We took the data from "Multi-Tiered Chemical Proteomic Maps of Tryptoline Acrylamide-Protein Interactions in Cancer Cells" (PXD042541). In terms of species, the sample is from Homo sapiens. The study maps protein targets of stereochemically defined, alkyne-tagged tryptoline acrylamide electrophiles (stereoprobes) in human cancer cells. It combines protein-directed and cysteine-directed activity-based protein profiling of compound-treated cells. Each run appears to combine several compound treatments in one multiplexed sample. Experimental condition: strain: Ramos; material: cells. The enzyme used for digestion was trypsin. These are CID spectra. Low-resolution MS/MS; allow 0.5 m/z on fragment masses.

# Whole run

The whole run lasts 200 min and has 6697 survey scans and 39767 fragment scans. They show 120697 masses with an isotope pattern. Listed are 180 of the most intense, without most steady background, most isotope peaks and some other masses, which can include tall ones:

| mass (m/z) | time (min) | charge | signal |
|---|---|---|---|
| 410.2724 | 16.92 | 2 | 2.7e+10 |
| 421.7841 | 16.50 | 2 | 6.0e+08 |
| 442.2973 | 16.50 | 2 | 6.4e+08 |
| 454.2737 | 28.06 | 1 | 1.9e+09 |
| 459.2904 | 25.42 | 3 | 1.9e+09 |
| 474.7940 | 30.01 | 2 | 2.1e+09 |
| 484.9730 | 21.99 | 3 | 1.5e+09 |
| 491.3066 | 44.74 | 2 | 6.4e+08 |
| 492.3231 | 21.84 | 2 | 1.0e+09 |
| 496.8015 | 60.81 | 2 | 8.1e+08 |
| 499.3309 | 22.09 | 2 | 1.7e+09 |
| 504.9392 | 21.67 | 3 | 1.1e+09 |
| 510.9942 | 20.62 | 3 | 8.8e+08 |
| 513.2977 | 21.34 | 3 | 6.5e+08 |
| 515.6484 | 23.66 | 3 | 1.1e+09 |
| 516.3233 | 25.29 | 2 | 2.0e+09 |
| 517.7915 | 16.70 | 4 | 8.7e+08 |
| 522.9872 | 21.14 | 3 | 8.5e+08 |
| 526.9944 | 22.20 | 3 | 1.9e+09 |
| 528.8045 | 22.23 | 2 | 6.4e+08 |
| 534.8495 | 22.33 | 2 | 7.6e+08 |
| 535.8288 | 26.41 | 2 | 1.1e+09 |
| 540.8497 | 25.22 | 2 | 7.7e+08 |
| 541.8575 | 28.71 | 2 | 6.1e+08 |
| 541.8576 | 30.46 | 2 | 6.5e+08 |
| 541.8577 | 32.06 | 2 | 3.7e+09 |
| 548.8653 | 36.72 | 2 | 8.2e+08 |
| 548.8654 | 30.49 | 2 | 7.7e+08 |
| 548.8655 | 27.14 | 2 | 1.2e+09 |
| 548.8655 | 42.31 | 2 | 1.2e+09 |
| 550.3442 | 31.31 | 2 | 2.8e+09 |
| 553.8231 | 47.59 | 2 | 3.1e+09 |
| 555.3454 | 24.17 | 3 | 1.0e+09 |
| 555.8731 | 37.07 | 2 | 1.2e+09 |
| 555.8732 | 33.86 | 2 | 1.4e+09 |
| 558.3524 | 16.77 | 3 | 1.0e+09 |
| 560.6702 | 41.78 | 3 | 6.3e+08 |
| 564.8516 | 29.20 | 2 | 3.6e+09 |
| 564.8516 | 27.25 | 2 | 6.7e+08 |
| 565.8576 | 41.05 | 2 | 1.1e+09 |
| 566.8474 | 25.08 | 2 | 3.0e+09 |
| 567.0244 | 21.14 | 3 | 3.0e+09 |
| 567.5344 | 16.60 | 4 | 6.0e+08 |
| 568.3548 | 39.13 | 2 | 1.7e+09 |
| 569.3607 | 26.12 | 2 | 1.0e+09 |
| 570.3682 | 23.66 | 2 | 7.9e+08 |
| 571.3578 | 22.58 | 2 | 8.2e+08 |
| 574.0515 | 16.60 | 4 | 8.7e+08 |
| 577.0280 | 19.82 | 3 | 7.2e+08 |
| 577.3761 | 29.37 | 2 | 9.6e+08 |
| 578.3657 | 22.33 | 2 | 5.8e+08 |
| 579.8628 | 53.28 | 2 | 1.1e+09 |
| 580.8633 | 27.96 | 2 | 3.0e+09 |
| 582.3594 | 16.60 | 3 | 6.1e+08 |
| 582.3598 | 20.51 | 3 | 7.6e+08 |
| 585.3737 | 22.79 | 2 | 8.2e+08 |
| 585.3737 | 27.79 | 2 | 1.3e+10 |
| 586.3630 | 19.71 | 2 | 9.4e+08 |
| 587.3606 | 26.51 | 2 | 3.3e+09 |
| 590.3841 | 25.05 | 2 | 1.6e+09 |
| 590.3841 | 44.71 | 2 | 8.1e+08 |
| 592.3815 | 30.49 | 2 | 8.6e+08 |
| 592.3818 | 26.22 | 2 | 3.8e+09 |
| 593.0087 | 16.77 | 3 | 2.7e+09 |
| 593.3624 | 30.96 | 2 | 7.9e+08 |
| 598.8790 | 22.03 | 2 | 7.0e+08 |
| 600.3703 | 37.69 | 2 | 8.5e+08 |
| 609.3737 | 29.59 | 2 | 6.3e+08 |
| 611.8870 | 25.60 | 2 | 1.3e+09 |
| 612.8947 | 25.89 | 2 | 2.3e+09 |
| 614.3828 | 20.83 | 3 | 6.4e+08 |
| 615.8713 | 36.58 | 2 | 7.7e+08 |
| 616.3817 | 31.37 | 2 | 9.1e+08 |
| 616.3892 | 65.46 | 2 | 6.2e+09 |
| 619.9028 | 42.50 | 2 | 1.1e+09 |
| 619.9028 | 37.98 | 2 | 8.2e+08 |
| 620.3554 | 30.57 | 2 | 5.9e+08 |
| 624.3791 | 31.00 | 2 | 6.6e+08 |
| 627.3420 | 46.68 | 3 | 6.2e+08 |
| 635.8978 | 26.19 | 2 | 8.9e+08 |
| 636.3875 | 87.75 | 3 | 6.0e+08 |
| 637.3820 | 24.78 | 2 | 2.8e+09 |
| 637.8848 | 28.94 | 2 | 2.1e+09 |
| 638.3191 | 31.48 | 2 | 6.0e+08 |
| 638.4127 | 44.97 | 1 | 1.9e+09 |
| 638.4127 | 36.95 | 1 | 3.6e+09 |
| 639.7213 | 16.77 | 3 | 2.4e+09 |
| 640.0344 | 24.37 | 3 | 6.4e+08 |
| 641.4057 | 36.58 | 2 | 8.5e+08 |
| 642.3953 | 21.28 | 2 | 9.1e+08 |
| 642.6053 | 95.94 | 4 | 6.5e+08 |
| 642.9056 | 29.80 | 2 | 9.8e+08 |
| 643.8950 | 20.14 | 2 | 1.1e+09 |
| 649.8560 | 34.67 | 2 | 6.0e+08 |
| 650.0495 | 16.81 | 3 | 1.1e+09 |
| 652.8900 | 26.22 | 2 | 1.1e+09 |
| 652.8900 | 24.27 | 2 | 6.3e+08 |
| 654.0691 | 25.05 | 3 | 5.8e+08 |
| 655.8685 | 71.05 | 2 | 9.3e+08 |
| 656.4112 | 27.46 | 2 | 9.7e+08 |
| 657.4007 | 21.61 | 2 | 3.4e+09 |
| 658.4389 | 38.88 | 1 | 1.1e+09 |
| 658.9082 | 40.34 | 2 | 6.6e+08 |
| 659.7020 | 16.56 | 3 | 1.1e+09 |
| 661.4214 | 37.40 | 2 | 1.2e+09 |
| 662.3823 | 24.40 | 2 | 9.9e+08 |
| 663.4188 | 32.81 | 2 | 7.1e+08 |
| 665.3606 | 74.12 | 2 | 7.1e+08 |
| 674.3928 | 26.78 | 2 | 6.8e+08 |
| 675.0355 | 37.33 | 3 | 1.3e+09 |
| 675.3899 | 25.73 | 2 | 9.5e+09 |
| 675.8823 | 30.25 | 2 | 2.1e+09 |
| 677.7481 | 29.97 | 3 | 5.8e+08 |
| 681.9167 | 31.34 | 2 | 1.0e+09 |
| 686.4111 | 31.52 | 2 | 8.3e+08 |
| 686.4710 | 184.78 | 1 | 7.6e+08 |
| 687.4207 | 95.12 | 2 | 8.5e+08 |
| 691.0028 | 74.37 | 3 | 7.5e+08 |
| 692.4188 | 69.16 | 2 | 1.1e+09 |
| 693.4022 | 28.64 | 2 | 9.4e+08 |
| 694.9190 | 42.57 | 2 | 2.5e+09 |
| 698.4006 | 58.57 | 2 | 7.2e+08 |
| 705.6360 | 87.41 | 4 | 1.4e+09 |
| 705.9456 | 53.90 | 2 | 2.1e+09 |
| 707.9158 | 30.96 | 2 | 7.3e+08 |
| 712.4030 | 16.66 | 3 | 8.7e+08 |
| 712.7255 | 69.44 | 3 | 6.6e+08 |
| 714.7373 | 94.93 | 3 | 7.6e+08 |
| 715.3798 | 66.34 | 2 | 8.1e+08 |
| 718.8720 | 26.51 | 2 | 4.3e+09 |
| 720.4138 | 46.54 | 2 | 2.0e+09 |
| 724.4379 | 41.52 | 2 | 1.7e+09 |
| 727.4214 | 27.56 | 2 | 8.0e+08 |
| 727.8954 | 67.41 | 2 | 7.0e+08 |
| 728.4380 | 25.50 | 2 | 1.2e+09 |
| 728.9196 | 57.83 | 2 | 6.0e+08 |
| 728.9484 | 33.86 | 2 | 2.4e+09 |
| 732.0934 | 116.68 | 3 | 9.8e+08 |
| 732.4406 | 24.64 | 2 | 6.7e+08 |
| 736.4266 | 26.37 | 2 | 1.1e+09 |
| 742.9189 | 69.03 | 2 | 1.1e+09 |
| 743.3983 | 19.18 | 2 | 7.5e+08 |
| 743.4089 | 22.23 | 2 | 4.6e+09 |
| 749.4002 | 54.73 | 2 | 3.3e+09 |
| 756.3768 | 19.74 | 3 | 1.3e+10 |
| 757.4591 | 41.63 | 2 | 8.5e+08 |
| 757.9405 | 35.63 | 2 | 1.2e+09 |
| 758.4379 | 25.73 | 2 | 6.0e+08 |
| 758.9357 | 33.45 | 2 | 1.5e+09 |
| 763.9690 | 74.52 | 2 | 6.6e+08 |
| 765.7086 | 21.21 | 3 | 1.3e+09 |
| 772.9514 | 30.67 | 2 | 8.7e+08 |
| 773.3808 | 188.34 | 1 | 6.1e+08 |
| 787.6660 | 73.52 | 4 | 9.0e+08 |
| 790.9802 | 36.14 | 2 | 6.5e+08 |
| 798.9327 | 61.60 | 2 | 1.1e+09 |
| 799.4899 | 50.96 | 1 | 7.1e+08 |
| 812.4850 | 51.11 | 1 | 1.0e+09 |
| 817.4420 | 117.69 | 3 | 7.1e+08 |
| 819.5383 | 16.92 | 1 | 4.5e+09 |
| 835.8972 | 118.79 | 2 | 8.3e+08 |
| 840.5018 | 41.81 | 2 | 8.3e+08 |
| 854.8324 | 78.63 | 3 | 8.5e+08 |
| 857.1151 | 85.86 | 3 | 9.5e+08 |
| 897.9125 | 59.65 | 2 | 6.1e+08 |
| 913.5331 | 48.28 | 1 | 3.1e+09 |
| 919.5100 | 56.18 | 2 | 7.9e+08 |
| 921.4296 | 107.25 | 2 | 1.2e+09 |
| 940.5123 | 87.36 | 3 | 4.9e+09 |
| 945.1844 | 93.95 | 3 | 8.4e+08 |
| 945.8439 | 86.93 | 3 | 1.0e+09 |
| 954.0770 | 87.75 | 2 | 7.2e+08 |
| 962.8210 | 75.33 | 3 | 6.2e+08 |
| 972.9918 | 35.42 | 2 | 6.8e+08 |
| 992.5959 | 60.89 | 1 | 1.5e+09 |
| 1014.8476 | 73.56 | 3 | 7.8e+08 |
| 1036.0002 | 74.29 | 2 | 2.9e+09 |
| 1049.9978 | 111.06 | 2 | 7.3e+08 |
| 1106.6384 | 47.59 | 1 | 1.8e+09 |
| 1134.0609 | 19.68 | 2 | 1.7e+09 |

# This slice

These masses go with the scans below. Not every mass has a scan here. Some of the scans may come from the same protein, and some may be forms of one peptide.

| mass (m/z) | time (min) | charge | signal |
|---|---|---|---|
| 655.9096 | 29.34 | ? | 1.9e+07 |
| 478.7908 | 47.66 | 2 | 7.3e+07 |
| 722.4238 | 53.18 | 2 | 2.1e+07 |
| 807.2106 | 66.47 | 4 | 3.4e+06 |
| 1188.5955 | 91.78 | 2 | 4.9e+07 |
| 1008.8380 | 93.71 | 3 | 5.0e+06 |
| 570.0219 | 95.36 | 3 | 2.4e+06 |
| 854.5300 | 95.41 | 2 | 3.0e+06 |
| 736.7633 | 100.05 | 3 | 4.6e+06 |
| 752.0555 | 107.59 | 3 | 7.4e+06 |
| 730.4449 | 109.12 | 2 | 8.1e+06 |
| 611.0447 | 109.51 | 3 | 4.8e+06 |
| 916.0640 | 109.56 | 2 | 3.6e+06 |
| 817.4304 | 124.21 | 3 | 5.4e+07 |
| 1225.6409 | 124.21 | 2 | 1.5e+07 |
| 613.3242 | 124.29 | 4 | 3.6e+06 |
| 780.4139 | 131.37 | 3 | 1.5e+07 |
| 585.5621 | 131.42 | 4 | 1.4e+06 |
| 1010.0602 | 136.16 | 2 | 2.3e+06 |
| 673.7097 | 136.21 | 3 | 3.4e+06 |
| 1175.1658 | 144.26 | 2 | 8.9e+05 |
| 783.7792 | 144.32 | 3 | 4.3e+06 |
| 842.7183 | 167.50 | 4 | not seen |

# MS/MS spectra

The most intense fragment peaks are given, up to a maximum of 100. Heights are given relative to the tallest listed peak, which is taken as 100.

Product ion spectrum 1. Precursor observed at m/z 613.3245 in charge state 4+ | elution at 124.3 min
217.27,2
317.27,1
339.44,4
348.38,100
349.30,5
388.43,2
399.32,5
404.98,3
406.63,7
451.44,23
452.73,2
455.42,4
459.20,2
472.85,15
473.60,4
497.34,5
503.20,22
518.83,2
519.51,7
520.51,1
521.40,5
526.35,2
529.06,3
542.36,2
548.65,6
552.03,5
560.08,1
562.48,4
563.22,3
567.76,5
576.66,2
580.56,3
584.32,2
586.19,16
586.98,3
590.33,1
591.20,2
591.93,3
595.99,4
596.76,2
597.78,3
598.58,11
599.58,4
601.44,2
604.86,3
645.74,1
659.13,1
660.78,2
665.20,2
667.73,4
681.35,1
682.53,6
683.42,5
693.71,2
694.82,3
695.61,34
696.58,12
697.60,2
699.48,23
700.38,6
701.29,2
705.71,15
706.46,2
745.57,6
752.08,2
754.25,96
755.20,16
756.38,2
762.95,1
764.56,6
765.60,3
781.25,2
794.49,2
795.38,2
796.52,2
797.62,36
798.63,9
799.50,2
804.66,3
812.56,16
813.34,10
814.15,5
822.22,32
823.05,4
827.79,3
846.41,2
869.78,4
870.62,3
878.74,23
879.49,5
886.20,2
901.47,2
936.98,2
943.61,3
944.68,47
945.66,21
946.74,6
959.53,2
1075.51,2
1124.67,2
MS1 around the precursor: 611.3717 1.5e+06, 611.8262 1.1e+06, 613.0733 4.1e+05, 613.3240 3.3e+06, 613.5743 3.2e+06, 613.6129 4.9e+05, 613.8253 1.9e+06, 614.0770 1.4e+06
Putative IDs: {"[+304.2071]-TLYDFPGNDAEDLPFK[+304.2071]": "99%"}
Ions assigned: y3(2+) 348.38 | y1 451.44 | b5(2+) 472.85 | b2 519.51 | b2 13C 520.51 | y2-H2O 580.56 | y2 598.58 | y2 13C 599.58 | b3 682.53 | y3 695.61 | y3 13C 696.58 | y10(2+) 705.71 | y11(2+) 754.25 | b11(2+) 764.56 | b4 797.62 | b4 13C 798.63 | b12(2+) 822.22 | b13(2+) 878.74 | b5 944.68 | b5 13C 945.66

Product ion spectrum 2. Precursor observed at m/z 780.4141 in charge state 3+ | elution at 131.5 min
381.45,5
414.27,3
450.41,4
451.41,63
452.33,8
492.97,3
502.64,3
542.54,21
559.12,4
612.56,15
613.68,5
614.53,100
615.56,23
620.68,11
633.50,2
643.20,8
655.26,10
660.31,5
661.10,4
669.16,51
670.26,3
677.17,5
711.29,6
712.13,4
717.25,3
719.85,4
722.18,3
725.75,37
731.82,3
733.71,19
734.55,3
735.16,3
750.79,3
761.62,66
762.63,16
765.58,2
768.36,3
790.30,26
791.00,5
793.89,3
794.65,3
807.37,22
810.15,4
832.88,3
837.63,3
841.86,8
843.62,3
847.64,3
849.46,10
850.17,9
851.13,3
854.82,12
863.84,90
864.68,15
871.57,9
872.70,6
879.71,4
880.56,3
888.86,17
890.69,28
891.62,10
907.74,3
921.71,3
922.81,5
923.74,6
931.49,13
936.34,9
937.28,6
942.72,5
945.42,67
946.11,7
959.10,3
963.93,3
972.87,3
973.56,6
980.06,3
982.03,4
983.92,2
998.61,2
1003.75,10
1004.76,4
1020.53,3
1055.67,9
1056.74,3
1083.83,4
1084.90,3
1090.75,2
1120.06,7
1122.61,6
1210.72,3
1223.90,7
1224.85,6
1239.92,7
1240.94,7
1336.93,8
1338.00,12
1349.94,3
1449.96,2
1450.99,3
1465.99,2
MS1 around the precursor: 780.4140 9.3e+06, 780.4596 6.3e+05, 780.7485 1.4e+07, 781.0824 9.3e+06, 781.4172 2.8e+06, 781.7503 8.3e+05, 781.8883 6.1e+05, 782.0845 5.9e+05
Putative IDs: {"IGDQEFDHLPALLEFYK[+304.2071]": "99%"}
Ions assigned: b4 414.27 | y1 451.41 | y1 13C 452.33 | b11(2+) 612.56 | y2 614.53 | y2 13C 615.56 | y8(2+) 643.20 | b12(2+) 669.16 | b13(2+) 725.75 | y3 761.62 | y3 13C 762.63 | b14(2+) 790.30 | b15-H2O(2+) 854.82 | b15(2+) 863.84 | y4 890.69 | y4 13C 891.62 | b16-H2O(2+) 936.34 | b16(2+) 945.42 | y5 1003.75 | y5 13C 1004.76 | b9 1055.67 | b9 13C 1056.74 | b12 1336.93 | b13 1449.96

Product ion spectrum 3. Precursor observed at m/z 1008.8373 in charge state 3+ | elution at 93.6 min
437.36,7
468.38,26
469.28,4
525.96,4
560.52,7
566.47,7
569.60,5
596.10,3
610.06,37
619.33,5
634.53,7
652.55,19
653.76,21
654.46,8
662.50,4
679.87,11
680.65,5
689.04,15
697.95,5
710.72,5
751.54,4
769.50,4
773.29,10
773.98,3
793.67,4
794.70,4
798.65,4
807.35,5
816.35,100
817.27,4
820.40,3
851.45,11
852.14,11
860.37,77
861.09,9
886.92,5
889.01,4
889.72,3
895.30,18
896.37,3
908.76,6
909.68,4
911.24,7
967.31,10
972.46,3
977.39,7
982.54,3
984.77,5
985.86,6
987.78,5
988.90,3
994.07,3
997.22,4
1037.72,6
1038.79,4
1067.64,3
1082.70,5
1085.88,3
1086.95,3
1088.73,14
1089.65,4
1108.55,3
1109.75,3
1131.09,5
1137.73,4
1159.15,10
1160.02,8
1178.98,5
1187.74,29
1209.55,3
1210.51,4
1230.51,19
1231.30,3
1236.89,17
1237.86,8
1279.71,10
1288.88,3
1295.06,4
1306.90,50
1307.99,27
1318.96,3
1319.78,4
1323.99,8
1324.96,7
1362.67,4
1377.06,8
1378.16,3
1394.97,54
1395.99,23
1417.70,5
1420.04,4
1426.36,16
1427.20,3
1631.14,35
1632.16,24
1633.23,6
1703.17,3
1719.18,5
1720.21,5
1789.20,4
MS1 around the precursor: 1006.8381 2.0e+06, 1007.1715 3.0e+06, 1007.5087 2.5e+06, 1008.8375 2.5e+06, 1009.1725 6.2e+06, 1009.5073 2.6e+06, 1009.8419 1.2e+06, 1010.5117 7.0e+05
Putative IDs: {"[+304.2071]-YPSPPM[+15.9949]GSVSAPNLPTAEDNLEYVR": "99%"}
Ions assigned: y3 437.36 | b1 468.38 | b1 13C 469.28 | y4 566.47 | b3 652.55 | y5 679.87 | y12(2+) 710.72 | y6 793.67 | y14(2+) 816.35 | b14(2+) 860.37 | y16(2+) 895.30 | y8 1037.72 | y8 13C 1038.79 | b8 1137.73 | b21(2+) 1230.51 | b9 1236.89 | b9 13C 1237.86 | y11-H2O 1288.88 | b22(2+) 1295.06 | y11 1306.90 | y11 13C 1307.99 | b10 1323.99 | b10 13C 1324.96 | b11 1394.97 | b11 13C 1395.99 | y12 1420.04 | y14 1631.14 | y14 13C 1632.16 | b14 1719.18 | b14 13C 1720.21 | y16 1789.20

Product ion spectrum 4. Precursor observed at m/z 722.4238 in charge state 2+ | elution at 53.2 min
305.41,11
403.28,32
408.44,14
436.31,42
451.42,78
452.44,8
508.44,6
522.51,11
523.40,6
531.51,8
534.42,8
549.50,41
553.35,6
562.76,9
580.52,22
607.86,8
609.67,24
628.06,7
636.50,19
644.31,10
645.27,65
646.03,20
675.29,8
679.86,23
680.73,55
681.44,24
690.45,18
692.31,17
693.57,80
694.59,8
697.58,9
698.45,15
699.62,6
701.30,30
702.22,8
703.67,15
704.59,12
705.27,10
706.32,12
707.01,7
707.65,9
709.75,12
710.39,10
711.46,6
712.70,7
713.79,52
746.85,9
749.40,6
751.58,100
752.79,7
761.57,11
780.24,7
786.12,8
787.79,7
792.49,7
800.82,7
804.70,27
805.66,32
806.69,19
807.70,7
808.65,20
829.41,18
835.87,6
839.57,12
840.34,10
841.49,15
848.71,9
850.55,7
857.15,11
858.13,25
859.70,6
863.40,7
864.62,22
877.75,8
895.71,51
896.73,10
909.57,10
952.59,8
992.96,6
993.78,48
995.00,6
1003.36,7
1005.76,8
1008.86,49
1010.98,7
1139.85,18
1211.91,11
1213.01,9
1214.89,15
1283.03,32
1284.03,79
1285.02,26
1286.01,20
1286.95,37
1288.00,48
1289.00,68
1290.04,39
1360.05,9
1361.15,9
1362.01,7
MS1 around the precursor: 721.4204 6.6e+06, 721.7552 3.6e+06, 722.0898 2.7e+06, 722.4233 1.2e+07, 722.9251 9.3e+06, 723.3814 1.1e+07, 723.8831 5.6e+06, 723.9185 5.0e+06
Putative IDs: {"[+304.2071]-MISDIEK[+304.2071]": "99%"}
Ions assigned: a1 408.44 | b1 436.31 | y1 451.42 | y1 13C 452.44 | b2-H2O 531.51 | b2 549.50 | y2 580.52 | b3 636.50 | y3 693.57 | y3 13C 694.59 | precursor-H2O(2+) 713.79 | b4 751.58 | y4 808.65 | b5 864.62 | y5-H2O 877.75 | y5 895.71 | y5 13C 896.73 | b6 993.78 | y6 1008.86

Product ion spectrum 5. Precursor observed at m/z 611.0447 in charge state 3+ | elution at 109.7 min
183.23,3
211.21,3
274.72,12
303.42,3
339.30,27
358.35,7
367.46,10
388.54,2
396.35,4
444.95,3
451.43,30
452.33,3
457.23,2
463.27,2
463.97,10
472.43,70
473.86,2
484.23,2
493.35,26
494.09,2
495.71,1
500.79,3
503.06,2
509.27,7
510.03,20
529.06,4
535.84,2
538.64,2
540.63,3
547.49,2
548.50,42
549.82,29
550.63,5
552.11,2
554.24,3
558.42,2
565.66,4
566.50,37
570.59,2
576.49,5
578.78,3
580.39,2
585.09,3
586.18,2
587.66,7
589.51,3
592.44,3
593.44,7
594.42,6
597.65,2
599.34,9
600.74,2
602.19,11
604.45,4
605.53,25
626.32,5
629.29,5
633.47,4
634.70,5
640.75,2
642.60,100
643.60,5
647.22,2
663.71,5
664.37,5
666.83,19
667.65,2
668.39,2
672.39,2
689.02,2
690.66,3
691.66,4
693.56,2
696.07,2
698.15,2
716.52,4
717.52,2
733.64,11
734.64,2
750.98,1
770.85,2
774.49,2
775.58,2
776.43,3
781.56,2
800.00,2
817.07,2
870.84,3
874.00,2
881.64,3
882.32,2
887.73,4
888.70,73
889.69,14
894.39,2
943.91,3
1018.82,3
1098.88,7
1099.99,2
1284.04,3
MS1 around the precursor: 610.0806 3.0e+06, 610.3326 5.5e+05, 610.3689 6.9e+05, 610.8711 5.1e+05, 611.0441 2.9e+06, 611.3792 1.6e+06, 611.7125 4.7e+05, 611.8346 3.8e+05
Putative IDs: {"[+304.2071]-ILEDLPIQGPK[+304.2071]": "99%"}
Ions assigned: y2(2+) 274.72 | y4(2+) 367.46 | b5(2+) 444.95 | y1 451.43 | y1 13C 452.33 | y6(2+) 472.43 | b6(2+) 493.35 | y7(2+) 529.06 | y2 548.50 | b7(2+) 549.82 | y3 605.53 | b9(2+) 642.60 | y4-NH3 716.52 | y4-NH3 13C 717.52 | y4 733.64 | y4 13C 734.64 | b5 888.70 | b5 13C 889.69 | b7 1098.88 | b7 13C 1099.99

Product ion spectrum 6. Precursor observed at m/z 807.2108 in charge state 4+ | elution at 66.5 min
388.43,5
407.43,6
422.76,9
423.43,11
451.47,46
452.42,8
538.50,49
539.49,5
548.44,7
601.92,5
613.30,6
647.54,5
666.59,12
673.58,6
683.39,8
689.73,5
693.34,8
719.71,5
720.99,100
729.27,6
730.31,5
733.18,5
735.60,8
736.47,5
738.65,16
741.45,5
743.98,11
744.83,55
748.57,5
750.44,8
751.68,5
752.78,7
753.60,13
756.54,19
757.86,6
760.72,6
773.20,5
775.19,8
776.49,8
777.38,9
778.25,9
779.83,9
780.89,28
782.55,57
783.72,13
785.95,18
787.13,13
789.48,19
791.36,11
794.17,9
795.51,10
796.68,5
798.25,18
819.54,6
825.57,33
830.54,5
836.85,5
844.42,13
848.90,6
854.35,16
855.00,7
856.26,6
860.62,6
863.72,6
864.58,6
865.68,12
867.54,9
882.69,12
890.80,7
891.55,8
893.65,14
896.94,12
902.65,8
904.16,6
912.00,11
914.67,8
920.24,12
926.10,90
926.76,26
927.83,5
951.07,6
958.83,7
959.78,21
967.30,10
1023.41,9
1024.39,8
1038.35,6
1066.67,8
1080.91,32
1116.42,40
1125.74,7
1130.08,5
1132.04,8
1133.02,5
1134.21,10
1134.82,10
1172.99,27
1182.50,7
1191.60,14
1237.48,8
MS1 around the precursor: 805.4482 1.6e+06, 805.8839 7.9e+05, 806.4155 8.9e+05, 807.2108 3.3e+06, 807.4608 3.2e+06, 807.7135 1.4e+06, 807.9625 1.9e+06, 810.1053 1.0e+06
Putative IDs: {"[+304.2071]-TGPLSAQPSVEK[+304.2071]ENLAIESQSK[+304.2071]": "99%"}
Ions assigned: y1 451.47 | y1 13C 452.42 | y2 538.50 | y2 13C 539.49 | y3 666.59 | b4 673.58 | y4-H2O 735.60 | y4 753.60 | b5 760.72 | y5-H2O 864.58 | y5 882.69 | b12-H2O(2+) 893.65 | b12(2+) 902.65 | b7 959.78 | b13(2+) 967.30 | y7 1066.67 | b15(2+) 1080.91 | b16(2+) 1116.42 | y15(2+) 1134.21 | b17(2+) 1172.99 | b18(2+) 1237.48

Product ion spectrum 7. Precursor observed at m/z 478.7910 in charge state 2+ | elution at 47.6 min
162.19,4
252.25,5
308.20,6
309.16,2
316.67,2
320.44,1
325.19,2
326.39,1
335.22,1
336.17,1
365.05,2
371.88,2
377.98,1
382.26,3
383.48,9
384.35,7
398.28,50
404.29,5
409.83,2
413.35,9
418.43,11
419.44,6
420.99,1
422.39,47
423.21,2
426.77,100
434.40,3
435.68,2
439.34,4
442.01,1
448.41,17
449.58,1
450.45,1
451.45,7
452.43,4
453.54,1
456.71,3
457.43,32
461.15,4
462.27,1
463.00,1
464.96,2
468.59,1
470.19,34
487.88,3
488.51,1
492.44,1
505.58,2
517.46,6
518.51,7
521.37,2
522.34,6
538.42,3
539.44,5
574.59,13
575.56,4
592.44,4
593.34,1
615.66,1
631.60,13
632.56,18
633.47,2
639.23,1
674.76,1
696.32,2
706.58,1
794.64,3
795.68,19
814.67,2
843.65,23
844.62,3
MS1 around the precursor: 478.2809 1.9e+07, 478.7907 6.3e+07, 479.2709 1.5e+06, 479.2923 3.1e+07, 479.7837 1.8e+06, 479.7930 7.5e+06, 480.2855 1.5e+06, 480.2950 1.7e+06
Putative IDs: unknown

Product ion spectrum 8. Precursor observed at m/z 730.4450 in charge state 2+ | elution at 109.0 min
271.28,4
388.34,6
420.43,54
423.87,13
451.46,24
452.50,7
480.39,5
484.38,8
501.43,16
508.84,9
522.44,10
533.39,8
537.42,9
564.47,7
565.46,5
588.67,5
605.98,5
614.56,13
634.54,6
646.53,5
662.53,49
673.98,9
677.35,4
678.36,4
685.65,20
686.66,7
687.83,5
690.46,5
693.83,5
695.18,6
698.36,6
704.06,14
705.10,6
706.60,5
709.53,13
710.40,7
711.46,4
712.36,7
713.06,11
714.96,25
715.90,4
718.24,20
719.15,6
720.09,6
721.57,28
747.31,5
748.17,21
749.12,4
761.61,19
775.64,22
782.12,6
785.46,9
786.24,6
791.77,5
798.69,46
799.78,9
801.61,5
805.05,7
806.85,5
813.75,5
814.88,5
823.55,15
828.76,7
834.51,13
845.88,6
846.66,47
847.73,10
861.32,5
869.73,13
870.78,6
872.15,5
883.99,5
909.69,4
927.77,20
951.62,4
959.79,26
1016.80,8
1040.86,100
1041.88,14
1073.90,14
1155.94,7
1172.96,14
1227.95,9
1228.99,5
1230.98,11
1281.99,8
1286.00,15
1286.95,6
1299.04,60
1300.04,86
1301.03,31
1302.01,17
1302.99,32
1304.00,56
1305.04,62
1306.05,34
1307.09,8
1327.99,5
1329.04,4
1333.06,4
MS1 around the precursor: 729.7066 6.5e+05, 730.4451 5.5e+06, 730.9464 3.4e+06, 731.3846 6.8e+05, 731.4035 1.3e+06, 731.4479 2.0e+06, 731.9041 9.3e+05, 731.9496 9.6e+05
Putative IDs: {"[+304.2071]-DLELAIGGVLR": "99%"}
Ions assigned: y2-NH3 271.28 | b1 420.43 | y5-NH3 484.38 | y5 501.43 | b2 533.39 | y6 614.56 | a3 634.54 | b3 662.53 | y7 685.65 | y7 13C 686.66 | precursor-H2O(2+) 721.57 | b4 775.64 | y8 798.69 | y8 13C 799.78 | b5 846.66 | b5 13C 847.73 | y9-H2O 909.69 | y9 927.77 | b6 959.79 | b7 1016.80 | y10 1040.86 | y10 13C 1041.88 | b8 1073.90 | b9 1172.96 | b10 1286.00 | b10 13C 1286.95

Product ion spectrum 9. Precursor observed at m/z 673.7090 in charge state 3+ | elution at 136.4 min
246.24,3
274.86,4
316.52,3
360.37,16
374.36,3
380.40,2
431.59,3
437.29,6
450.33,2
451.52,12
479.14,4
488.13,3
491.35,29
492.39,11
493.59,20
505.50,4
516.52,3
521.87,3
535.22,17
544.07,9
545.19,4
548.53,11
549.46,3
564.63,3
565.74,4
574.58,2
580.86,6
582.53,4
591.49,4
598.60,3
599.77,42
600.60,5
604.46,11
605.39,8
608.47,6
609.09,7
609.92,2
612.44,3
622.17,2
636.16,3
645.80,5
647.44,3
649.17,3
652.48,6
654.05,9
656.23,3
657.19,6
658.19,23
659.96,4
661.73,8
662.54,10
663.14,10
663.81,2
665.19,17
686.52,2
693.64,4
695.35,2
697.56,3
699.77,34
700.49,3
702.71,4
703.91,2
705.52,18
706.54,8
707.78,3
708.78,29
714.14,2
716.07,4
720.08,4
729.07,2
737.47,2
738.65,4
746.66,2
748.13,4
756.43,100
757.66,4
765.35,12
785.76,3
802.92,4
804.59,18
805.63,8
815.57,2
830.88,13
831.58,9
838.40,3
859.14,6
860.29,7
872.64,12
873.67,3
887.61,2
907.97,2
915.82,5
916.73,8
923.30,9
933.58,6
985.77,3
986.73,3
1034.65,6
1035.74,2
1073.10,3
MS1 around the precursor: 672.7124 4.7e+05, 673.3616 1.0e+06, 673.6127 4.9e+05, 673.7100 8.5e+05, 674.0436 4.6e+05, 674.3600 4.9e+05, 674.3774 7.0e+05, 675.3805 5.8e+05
Putative IDs: {"[+304.2071]-ELDPILTEVTLMNAR": "90%"}
Ions assigned: y3 360.37 | y4 491.35 | y4 13C 492.39 | b6(2+) 493.59 | b7-H2O(2+) 535.22 | b7(2+) 544.07 | b8-H2O(2+) 599.77 | y5 604.46 | b9(2+) 658.19 | b3 662.54 | b10-H2O(2+) 699.77 | y6 705.52 | y6 13C 706.54 | b10(2+) 708.78 | b11-H2O(2+) 756.43 | b11(2+) 765.35 | y7 804.59 | y7 13C 805.63 | b12(2+) 830.88 | b5 872.64 | b5 13C 873.67 | b14(2+) 923.30 | y8 933.58 | b6 985.77 | y9 1034.65 | y9 13C 1035.74

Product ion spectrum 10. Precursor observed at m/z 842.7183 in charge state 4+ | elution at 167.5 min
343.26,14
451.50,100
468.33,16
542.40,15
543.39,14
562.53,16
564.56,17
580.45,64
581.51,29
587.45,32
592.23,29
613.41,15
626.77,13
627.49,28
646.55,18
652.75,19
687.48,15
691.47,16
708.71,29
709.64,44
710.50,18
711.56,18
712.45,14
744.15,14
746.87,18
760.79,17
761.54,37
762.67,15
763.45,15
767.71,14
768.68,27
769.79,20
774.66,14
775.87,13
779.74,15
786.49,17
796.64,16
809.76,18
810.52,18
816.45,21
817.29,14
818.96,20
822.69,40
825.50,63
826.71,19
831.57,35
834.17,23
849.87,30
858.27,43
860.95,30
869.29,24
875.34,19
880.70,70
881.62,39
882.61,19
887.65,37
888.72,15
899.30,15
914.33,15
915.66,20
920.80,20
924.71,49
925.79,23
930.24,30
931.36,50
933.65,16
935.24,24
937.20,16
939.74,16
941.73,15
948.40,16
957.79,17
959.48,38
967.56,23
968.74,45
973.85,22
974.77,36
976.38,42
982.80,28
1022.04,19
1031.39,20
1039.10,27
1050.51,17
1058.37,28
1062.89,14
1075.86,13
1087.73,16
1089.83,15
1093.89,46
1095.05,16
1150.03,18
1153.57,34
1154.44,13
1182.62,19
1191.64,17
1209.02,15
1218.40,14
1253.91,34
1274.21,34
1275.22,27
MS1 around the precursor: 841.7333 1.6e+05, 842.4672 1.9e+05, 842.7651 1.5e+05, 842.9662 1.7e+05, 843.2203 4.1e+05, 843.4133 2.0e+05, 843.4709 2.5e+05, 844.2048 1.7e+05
Putative IDs: {"[+304.2071]-YLADLPTLDDVQSQSLQLQILEEK[+304.2071]": "99%"}
Ions assigned: y1 451.50 | y2-H2O 562.53 | y2 580.45 | y3 709.64 | y3 13C 710.50 | y4 822.69 | y12(2+) 860.95 | b5 880.70 | b5 13C 881.62 | y13(2+) 924.71 | b15(2+) 976.38 | b18(2+) 1153.57

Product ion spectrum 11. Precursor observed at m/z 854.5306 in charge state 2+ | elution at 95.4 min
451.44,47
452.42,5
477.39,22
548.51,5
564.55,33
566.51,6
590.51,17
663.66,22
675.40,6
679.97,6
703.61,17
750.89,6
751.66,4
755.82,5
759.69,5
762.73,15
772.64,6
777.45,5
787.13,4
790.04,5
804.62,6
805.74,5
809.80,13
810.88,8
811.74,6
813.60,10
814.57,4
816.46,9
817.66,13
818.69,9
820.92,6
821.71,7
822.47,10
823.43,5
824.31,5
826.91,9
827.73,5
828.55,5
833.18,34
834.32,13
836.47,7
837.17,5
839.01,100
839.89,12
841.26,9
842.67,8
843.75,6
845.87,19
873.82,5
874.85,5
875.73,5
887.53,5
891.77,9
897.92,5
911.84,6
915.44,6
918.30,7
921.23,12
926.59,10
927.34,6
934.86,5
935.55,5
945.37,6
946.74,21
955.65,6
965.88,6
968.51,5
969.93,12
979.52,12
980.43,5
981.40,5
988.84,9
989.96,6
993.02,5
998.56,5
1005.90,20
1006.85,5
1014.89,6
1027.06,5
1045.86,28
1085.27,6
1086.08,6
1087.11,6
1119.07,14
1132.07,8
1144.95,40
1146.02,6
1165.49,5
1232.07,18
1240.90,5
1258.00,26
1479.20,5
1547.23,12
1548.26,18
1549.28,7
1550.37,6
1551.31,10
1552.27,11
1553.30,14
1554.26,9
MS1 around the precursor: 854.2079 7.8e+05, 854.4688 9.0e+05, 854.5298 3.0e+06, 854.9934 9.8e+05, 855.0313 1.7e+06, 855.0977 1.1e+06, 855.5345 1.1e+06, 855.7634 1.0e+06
Putative IDs: {"[+304.2071]-GDIINEVVLK[+304.2071]": "99%"}
Ions assigned: y1 451.44 | y1 13C 452.42 | b2 477.39 | y2 564.55 | b3 590.51 | y3 663.66 | b4 703.61 | y4 762.73 | b5 817.66 | precursor-H2O(2+) 845.87 | y5-H2O 873.82 | y5 891.77 | b6 946.74 | y6-NH3 988.84 | y6-NH3 13C 989.96 | y6 1005.90 | y6 13C 1006.85 | b7 1045.86 | b8 1144.95 | b8 13C 1146.02 | y8 1232.07 | b9-NH3 1240.90 | b9 1258.00

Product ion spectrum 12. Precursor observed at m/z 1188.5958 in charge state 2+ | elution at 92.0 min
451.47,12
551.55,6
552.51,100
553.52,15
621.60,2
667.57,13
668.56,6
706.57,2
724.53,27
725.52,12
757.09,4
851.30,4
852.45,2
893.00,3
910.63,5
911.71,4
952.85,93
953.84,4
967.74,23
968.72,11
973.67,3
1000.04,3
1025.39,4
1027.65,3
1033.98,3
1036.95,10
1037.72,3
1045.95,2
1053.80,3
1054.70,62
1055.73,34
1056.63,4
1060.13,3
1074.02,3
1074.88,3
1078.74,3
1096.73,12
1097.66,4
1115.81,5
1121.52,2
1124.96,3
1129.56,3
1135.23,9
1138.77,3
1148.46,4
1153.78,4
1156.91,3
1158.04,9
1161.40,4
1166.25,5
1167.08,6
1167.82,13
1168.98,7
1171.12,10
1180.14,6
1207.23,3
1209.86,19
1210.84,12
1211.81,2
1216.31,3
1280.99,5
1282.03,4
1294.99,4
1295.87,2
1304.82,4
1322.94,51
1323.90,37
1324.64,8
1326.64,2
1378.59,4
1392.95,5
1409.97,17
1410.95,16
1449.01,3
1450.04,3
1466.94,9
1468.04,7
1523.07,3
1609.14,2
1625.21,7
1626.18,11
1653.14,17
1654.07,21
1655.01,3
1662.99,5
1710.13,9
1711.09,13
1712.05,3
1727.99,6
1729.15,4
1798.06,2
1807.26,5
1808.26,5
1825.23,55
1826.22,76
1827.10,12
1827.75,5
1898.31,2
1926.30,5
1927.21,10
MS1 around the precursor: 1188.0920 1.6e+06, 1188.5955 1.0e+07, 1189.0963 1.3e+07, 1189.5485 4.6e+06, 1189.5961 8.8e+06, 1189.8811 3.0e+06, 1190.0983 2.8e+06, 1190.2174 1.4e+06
Putative IDs: unidentified

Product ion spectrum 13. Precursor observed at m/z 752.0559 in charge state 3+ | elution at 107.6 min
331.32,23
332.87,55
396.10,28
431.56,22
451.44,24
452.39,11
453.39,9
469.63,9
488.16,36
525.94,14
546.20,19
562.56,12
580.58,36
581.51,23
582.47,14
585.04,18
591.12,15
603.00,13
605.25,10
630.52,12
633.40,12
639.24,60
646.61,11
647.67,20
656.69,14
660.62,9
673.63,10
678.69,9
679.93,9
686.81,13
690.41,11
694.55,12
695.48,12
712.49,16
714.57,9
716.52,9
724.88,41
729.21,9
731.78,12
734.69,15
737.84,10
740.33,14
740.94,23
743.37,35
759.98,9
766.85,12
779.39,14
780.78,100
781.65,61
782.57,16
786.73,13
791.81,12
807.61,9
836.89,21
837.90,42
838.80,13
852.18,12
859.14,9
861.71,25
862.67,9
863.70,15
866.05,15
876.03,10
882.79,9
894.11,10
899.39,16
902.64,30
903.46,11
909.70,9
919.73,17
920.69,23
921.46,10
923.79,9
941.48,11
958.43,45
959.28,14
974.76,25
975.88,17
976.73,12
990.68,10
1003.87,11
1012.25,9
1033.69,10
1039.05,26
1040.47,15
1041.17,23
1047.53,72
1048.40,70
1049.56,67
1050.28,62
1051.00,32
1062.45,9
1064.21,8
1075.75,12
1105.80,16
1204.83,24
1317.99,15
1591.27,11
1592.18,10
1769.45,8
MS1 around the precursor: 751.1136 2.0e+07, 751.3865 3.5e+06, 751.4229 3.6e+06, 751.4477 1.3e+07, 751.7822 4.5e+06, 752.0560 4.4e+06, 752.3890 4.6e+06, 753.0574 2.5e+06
Putative IDs: {"[+304.2071]-AEENLLMVLGTDMSDRR": "98%"}
Ions assigned: y2 331.32 | y5(2+) 332.87 | y8(2+) 469.63 | b6(2+) 488.16 | y9(2+) 525.94 | b8(2+) 603.00 | y6 779.39 | b5 or b13(2+) 861.71 | b6 974.76 | b6 13C 975.88 | b7 1105.80 | b8 1204.83 | b9 1317.99

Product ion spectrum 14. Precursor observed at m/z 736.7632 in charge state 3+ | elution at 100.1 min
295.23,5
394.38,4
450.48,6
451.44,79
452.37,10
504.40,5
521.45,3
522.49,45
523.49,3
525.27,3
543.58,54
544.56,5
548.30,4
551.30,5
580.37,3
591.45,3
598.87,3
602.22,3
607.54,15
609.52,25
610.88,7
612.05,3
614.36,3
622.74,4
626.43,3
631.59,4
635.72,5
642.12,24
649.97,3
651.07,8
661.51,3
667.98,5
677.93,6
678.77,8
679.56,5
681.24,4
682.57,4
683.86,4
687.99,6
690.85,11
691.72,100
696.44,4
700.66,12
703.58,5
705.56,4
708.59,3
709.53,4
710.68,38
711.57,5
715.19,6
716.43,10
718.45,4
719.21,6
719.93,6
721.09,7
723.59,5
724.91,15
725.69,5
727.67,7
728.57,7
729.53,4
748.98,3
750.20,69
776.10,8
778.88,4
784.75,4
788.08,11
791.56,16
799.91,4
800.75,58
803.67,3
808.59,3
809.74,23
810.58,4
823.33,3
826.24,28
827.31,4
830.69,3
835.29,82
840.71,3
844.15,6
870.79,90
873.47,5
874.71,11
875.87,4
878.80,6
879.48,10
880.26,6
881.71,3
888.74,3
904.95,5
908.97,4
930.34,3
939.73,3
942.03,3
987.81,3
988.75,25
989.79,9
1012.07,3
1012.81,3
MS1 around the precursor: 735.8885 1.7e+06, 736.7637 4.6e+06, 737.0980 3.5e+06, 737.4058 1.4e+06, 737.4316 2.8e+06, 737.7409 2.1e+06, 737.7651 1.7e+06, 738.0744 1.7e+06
Putative IDs: {"[+304.2071]-VLDEINPQSVVTSAK[+304.2071]": "99%"}
Ions assigned: y1 451.44 | y1 13C 452.37 | y2 522.49 | y2 13C 523.49 | b7(2+) 543.58 | b8(2+) 607.54 | y3 609.52 | b9-H2O(2+) 642.12 | b9(2+) 651.07 | b10-H2O(2+) 691.72 | b10(2+) 700.66 | y4 710.68 | y4 13C 711.57 | y11(2+) 724.91 | b11(2+) 750.20 | b12-H2O(2+) or y5-H2O 791.56 | b12(2+) 800.75 | y5 809.74 | y5 13C 810.58 | b13-H2O(2+) 835.29 | b14-H2O(2+) 870.79 | b5 874.71 | b5 13C 875.87 | b14(2+) 879.48 | b6 988.75 | b6 13C 989.79

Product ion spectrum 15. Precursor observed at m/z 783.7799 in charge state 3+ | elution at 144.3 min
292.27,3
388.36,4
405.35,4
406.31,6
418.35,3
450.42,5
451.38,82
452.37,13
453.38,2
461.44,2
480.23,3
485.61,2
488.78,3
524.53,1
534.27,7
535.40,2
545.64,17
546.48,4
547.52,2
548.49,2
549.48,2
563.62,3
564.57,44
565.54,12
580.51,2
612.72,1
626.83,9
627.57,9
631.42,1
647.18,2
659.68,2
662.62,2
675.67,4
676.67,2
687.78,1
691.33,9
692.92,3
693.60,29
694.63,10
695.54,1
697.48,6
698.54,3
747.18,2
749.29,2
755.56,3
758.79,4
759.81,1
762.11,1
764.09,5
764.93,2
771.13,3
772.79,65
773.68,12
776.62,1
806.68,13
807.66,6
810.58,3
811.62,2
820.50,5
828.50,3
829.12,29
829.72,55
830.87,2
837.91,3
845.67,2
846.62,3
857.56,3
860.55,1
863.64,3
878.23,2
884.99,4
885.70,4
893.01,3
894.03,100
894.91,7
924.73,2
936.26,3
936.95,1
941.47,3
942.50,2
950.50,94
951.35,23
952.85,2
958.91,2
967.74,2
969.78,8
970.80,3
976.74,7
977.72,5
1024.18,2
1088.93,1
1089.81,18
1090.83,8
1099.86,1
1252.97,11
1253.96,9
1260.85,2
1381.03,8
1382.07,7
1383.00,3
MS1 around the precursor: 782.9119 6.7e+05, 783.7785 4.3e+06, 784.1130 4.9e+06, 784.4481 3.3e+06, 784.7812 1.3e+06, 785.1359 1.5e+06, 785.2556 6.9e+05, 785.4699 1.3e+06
Putative IDs: {"[+304.2071]-IEDNSLLYQYLEIK[+304.2071]": "99%"}
Ions assigned: y1 451.38 | y1 13C 452.37 | y5(2+) 485.61 | b7(2+) 545.64 | y6(2+) 549.48 | y2 564.57 | y2 13C 565.54 | b8(2+) 626.83 | y3-H2O 675.67 | y3-H2O 13C 676.67 | b9(2+) 691.33 | y3 693.60 | y3 13C 694.63 | b10(2+) 772.79 | y4 806.68 | y4 13C 807.66 | b11(2+) 829.12 | b5-NH3 846.62 | b5 863.64 | b13(2+) 950.50 | y5 969.78 | y5 13C 970.80 | b6 976.74 | b6 13C 977.72 | b7 1089.81 | b7 13C 1090.83 | b8 1252.97 | b8 13C 1253.96 | y7 1260.85 | b9 1381.03 | b9 13C 1382.07

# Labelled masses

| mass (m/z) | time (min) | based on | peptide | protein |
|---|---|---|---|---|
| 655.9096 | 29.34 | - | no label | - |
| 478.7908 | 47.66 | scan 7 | no label | - |
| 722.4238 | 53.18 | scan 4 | [+304.2071]-MISDIEK[+304.2071] | CENPU |
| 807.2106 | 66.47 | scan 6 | [+304.2071]-TGPLSAQPSVEK[+304.2071]ENLAIESQSK[+304.2071] | CENPU |
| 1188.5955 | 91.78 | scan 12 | no label | - |
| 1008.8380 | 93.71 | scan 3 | [+304.2071]-YPSPPM[+15.9949]GSVSAPNLPTAEDNLEYVR | CRKL |
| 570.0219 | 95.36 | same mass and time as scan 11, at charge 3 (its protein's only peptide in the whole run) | [+304.2071]-GDIINEVVLK[+304.2071] | TOR3A (rests on one peptide) |
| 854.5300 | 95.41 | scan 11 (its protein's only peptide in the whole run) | [+304.2071]-GDIINEVVLK[+304.2071] | TOR3A (rests on one peptide) |
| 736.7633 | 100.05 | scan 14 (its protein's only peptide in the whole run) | [+304.2071]-VLDEINPQSVVTSAK[+304.2071] | MSH5 (rests on one peptide) |
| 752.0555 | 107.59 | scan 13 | [+304.2071]-AEENLLMVLGTDMSDRR | COG4 |
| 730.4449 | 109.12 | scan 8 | [+304.2071]-DLELAIGGVLR | NCOA4 |
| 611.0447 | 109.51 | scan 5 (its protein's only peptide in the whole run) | [+304.2071]-ILEDLPIQGPK[+304.2071] | SPG11 (rests on one peptide) |
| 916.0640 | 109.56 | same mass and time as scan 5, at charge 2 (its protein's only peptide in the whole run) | [+304.2071]-ILEDLPIQGPK[+304.2071] | SPG11 (rests on one peptide) |
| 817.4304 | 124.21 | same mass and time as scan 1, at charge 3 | [+304.2071]-TLYDFPGNDAEDLPFK[+304.2071] | CRKL |
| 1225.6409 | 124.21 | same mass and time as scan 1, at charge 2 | [+304.2071]-TLYDFPGNDAEDLPFK[+304.2071] | CRKL |
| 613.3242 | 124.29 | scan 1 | [+304.2071]-TLYDFPGNDAEDLPFK[+304.2071] | CRKL |
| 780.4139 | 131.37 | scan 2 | IGDQEFDHLPALLEFYK[+304.2071] | CRKL |
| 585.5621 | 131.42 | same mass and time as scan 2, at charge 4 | IGDQEFDHLPALLEFYK[+304.2071] | CRKL |
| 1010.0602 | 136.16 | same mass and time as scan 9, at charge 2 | [+304.2071]-ELDPILTEVTLMNAR | COG4 |
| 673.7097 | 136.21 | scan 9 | [+304.2071]-ELDPILTEVTLMNAR | COG4 |
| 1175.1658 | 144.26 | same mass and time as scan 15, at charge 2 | [+304.2071]-IEDNSLLYQYLEIK[+304.2071] | GLMN |
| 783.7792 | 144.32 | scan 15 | [+304.2071]-IEDNSLLYQYLEIK[+304.2071] | GLMN |
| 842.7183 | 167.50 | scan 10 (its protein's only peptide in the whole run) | [+304.2071]-YLADLPTLDDVQSQSLQLQILEEK[+304.2071] | CEP85L (rests on one peptide) |

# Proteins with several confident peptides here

- Scans 1, 2 and 3: 3 peptides of Crk-like protein (CRKL, P46109). These scans cover residues 73-89 and 105-145 of its 303 residues.
- Scans 4 and 6: 2 peptides of Centromere protein U (CENPU, Q71F23). These scans cover residues 186-207 and 309-315 of its 418 residues.
- Scans 9 and 13: 2 peptides of Conserved oligomeric Golgi complex subunit 4 (COG4, Q9H9E3). These scans cover residues 247-263 and 351-365 of its 785 residues.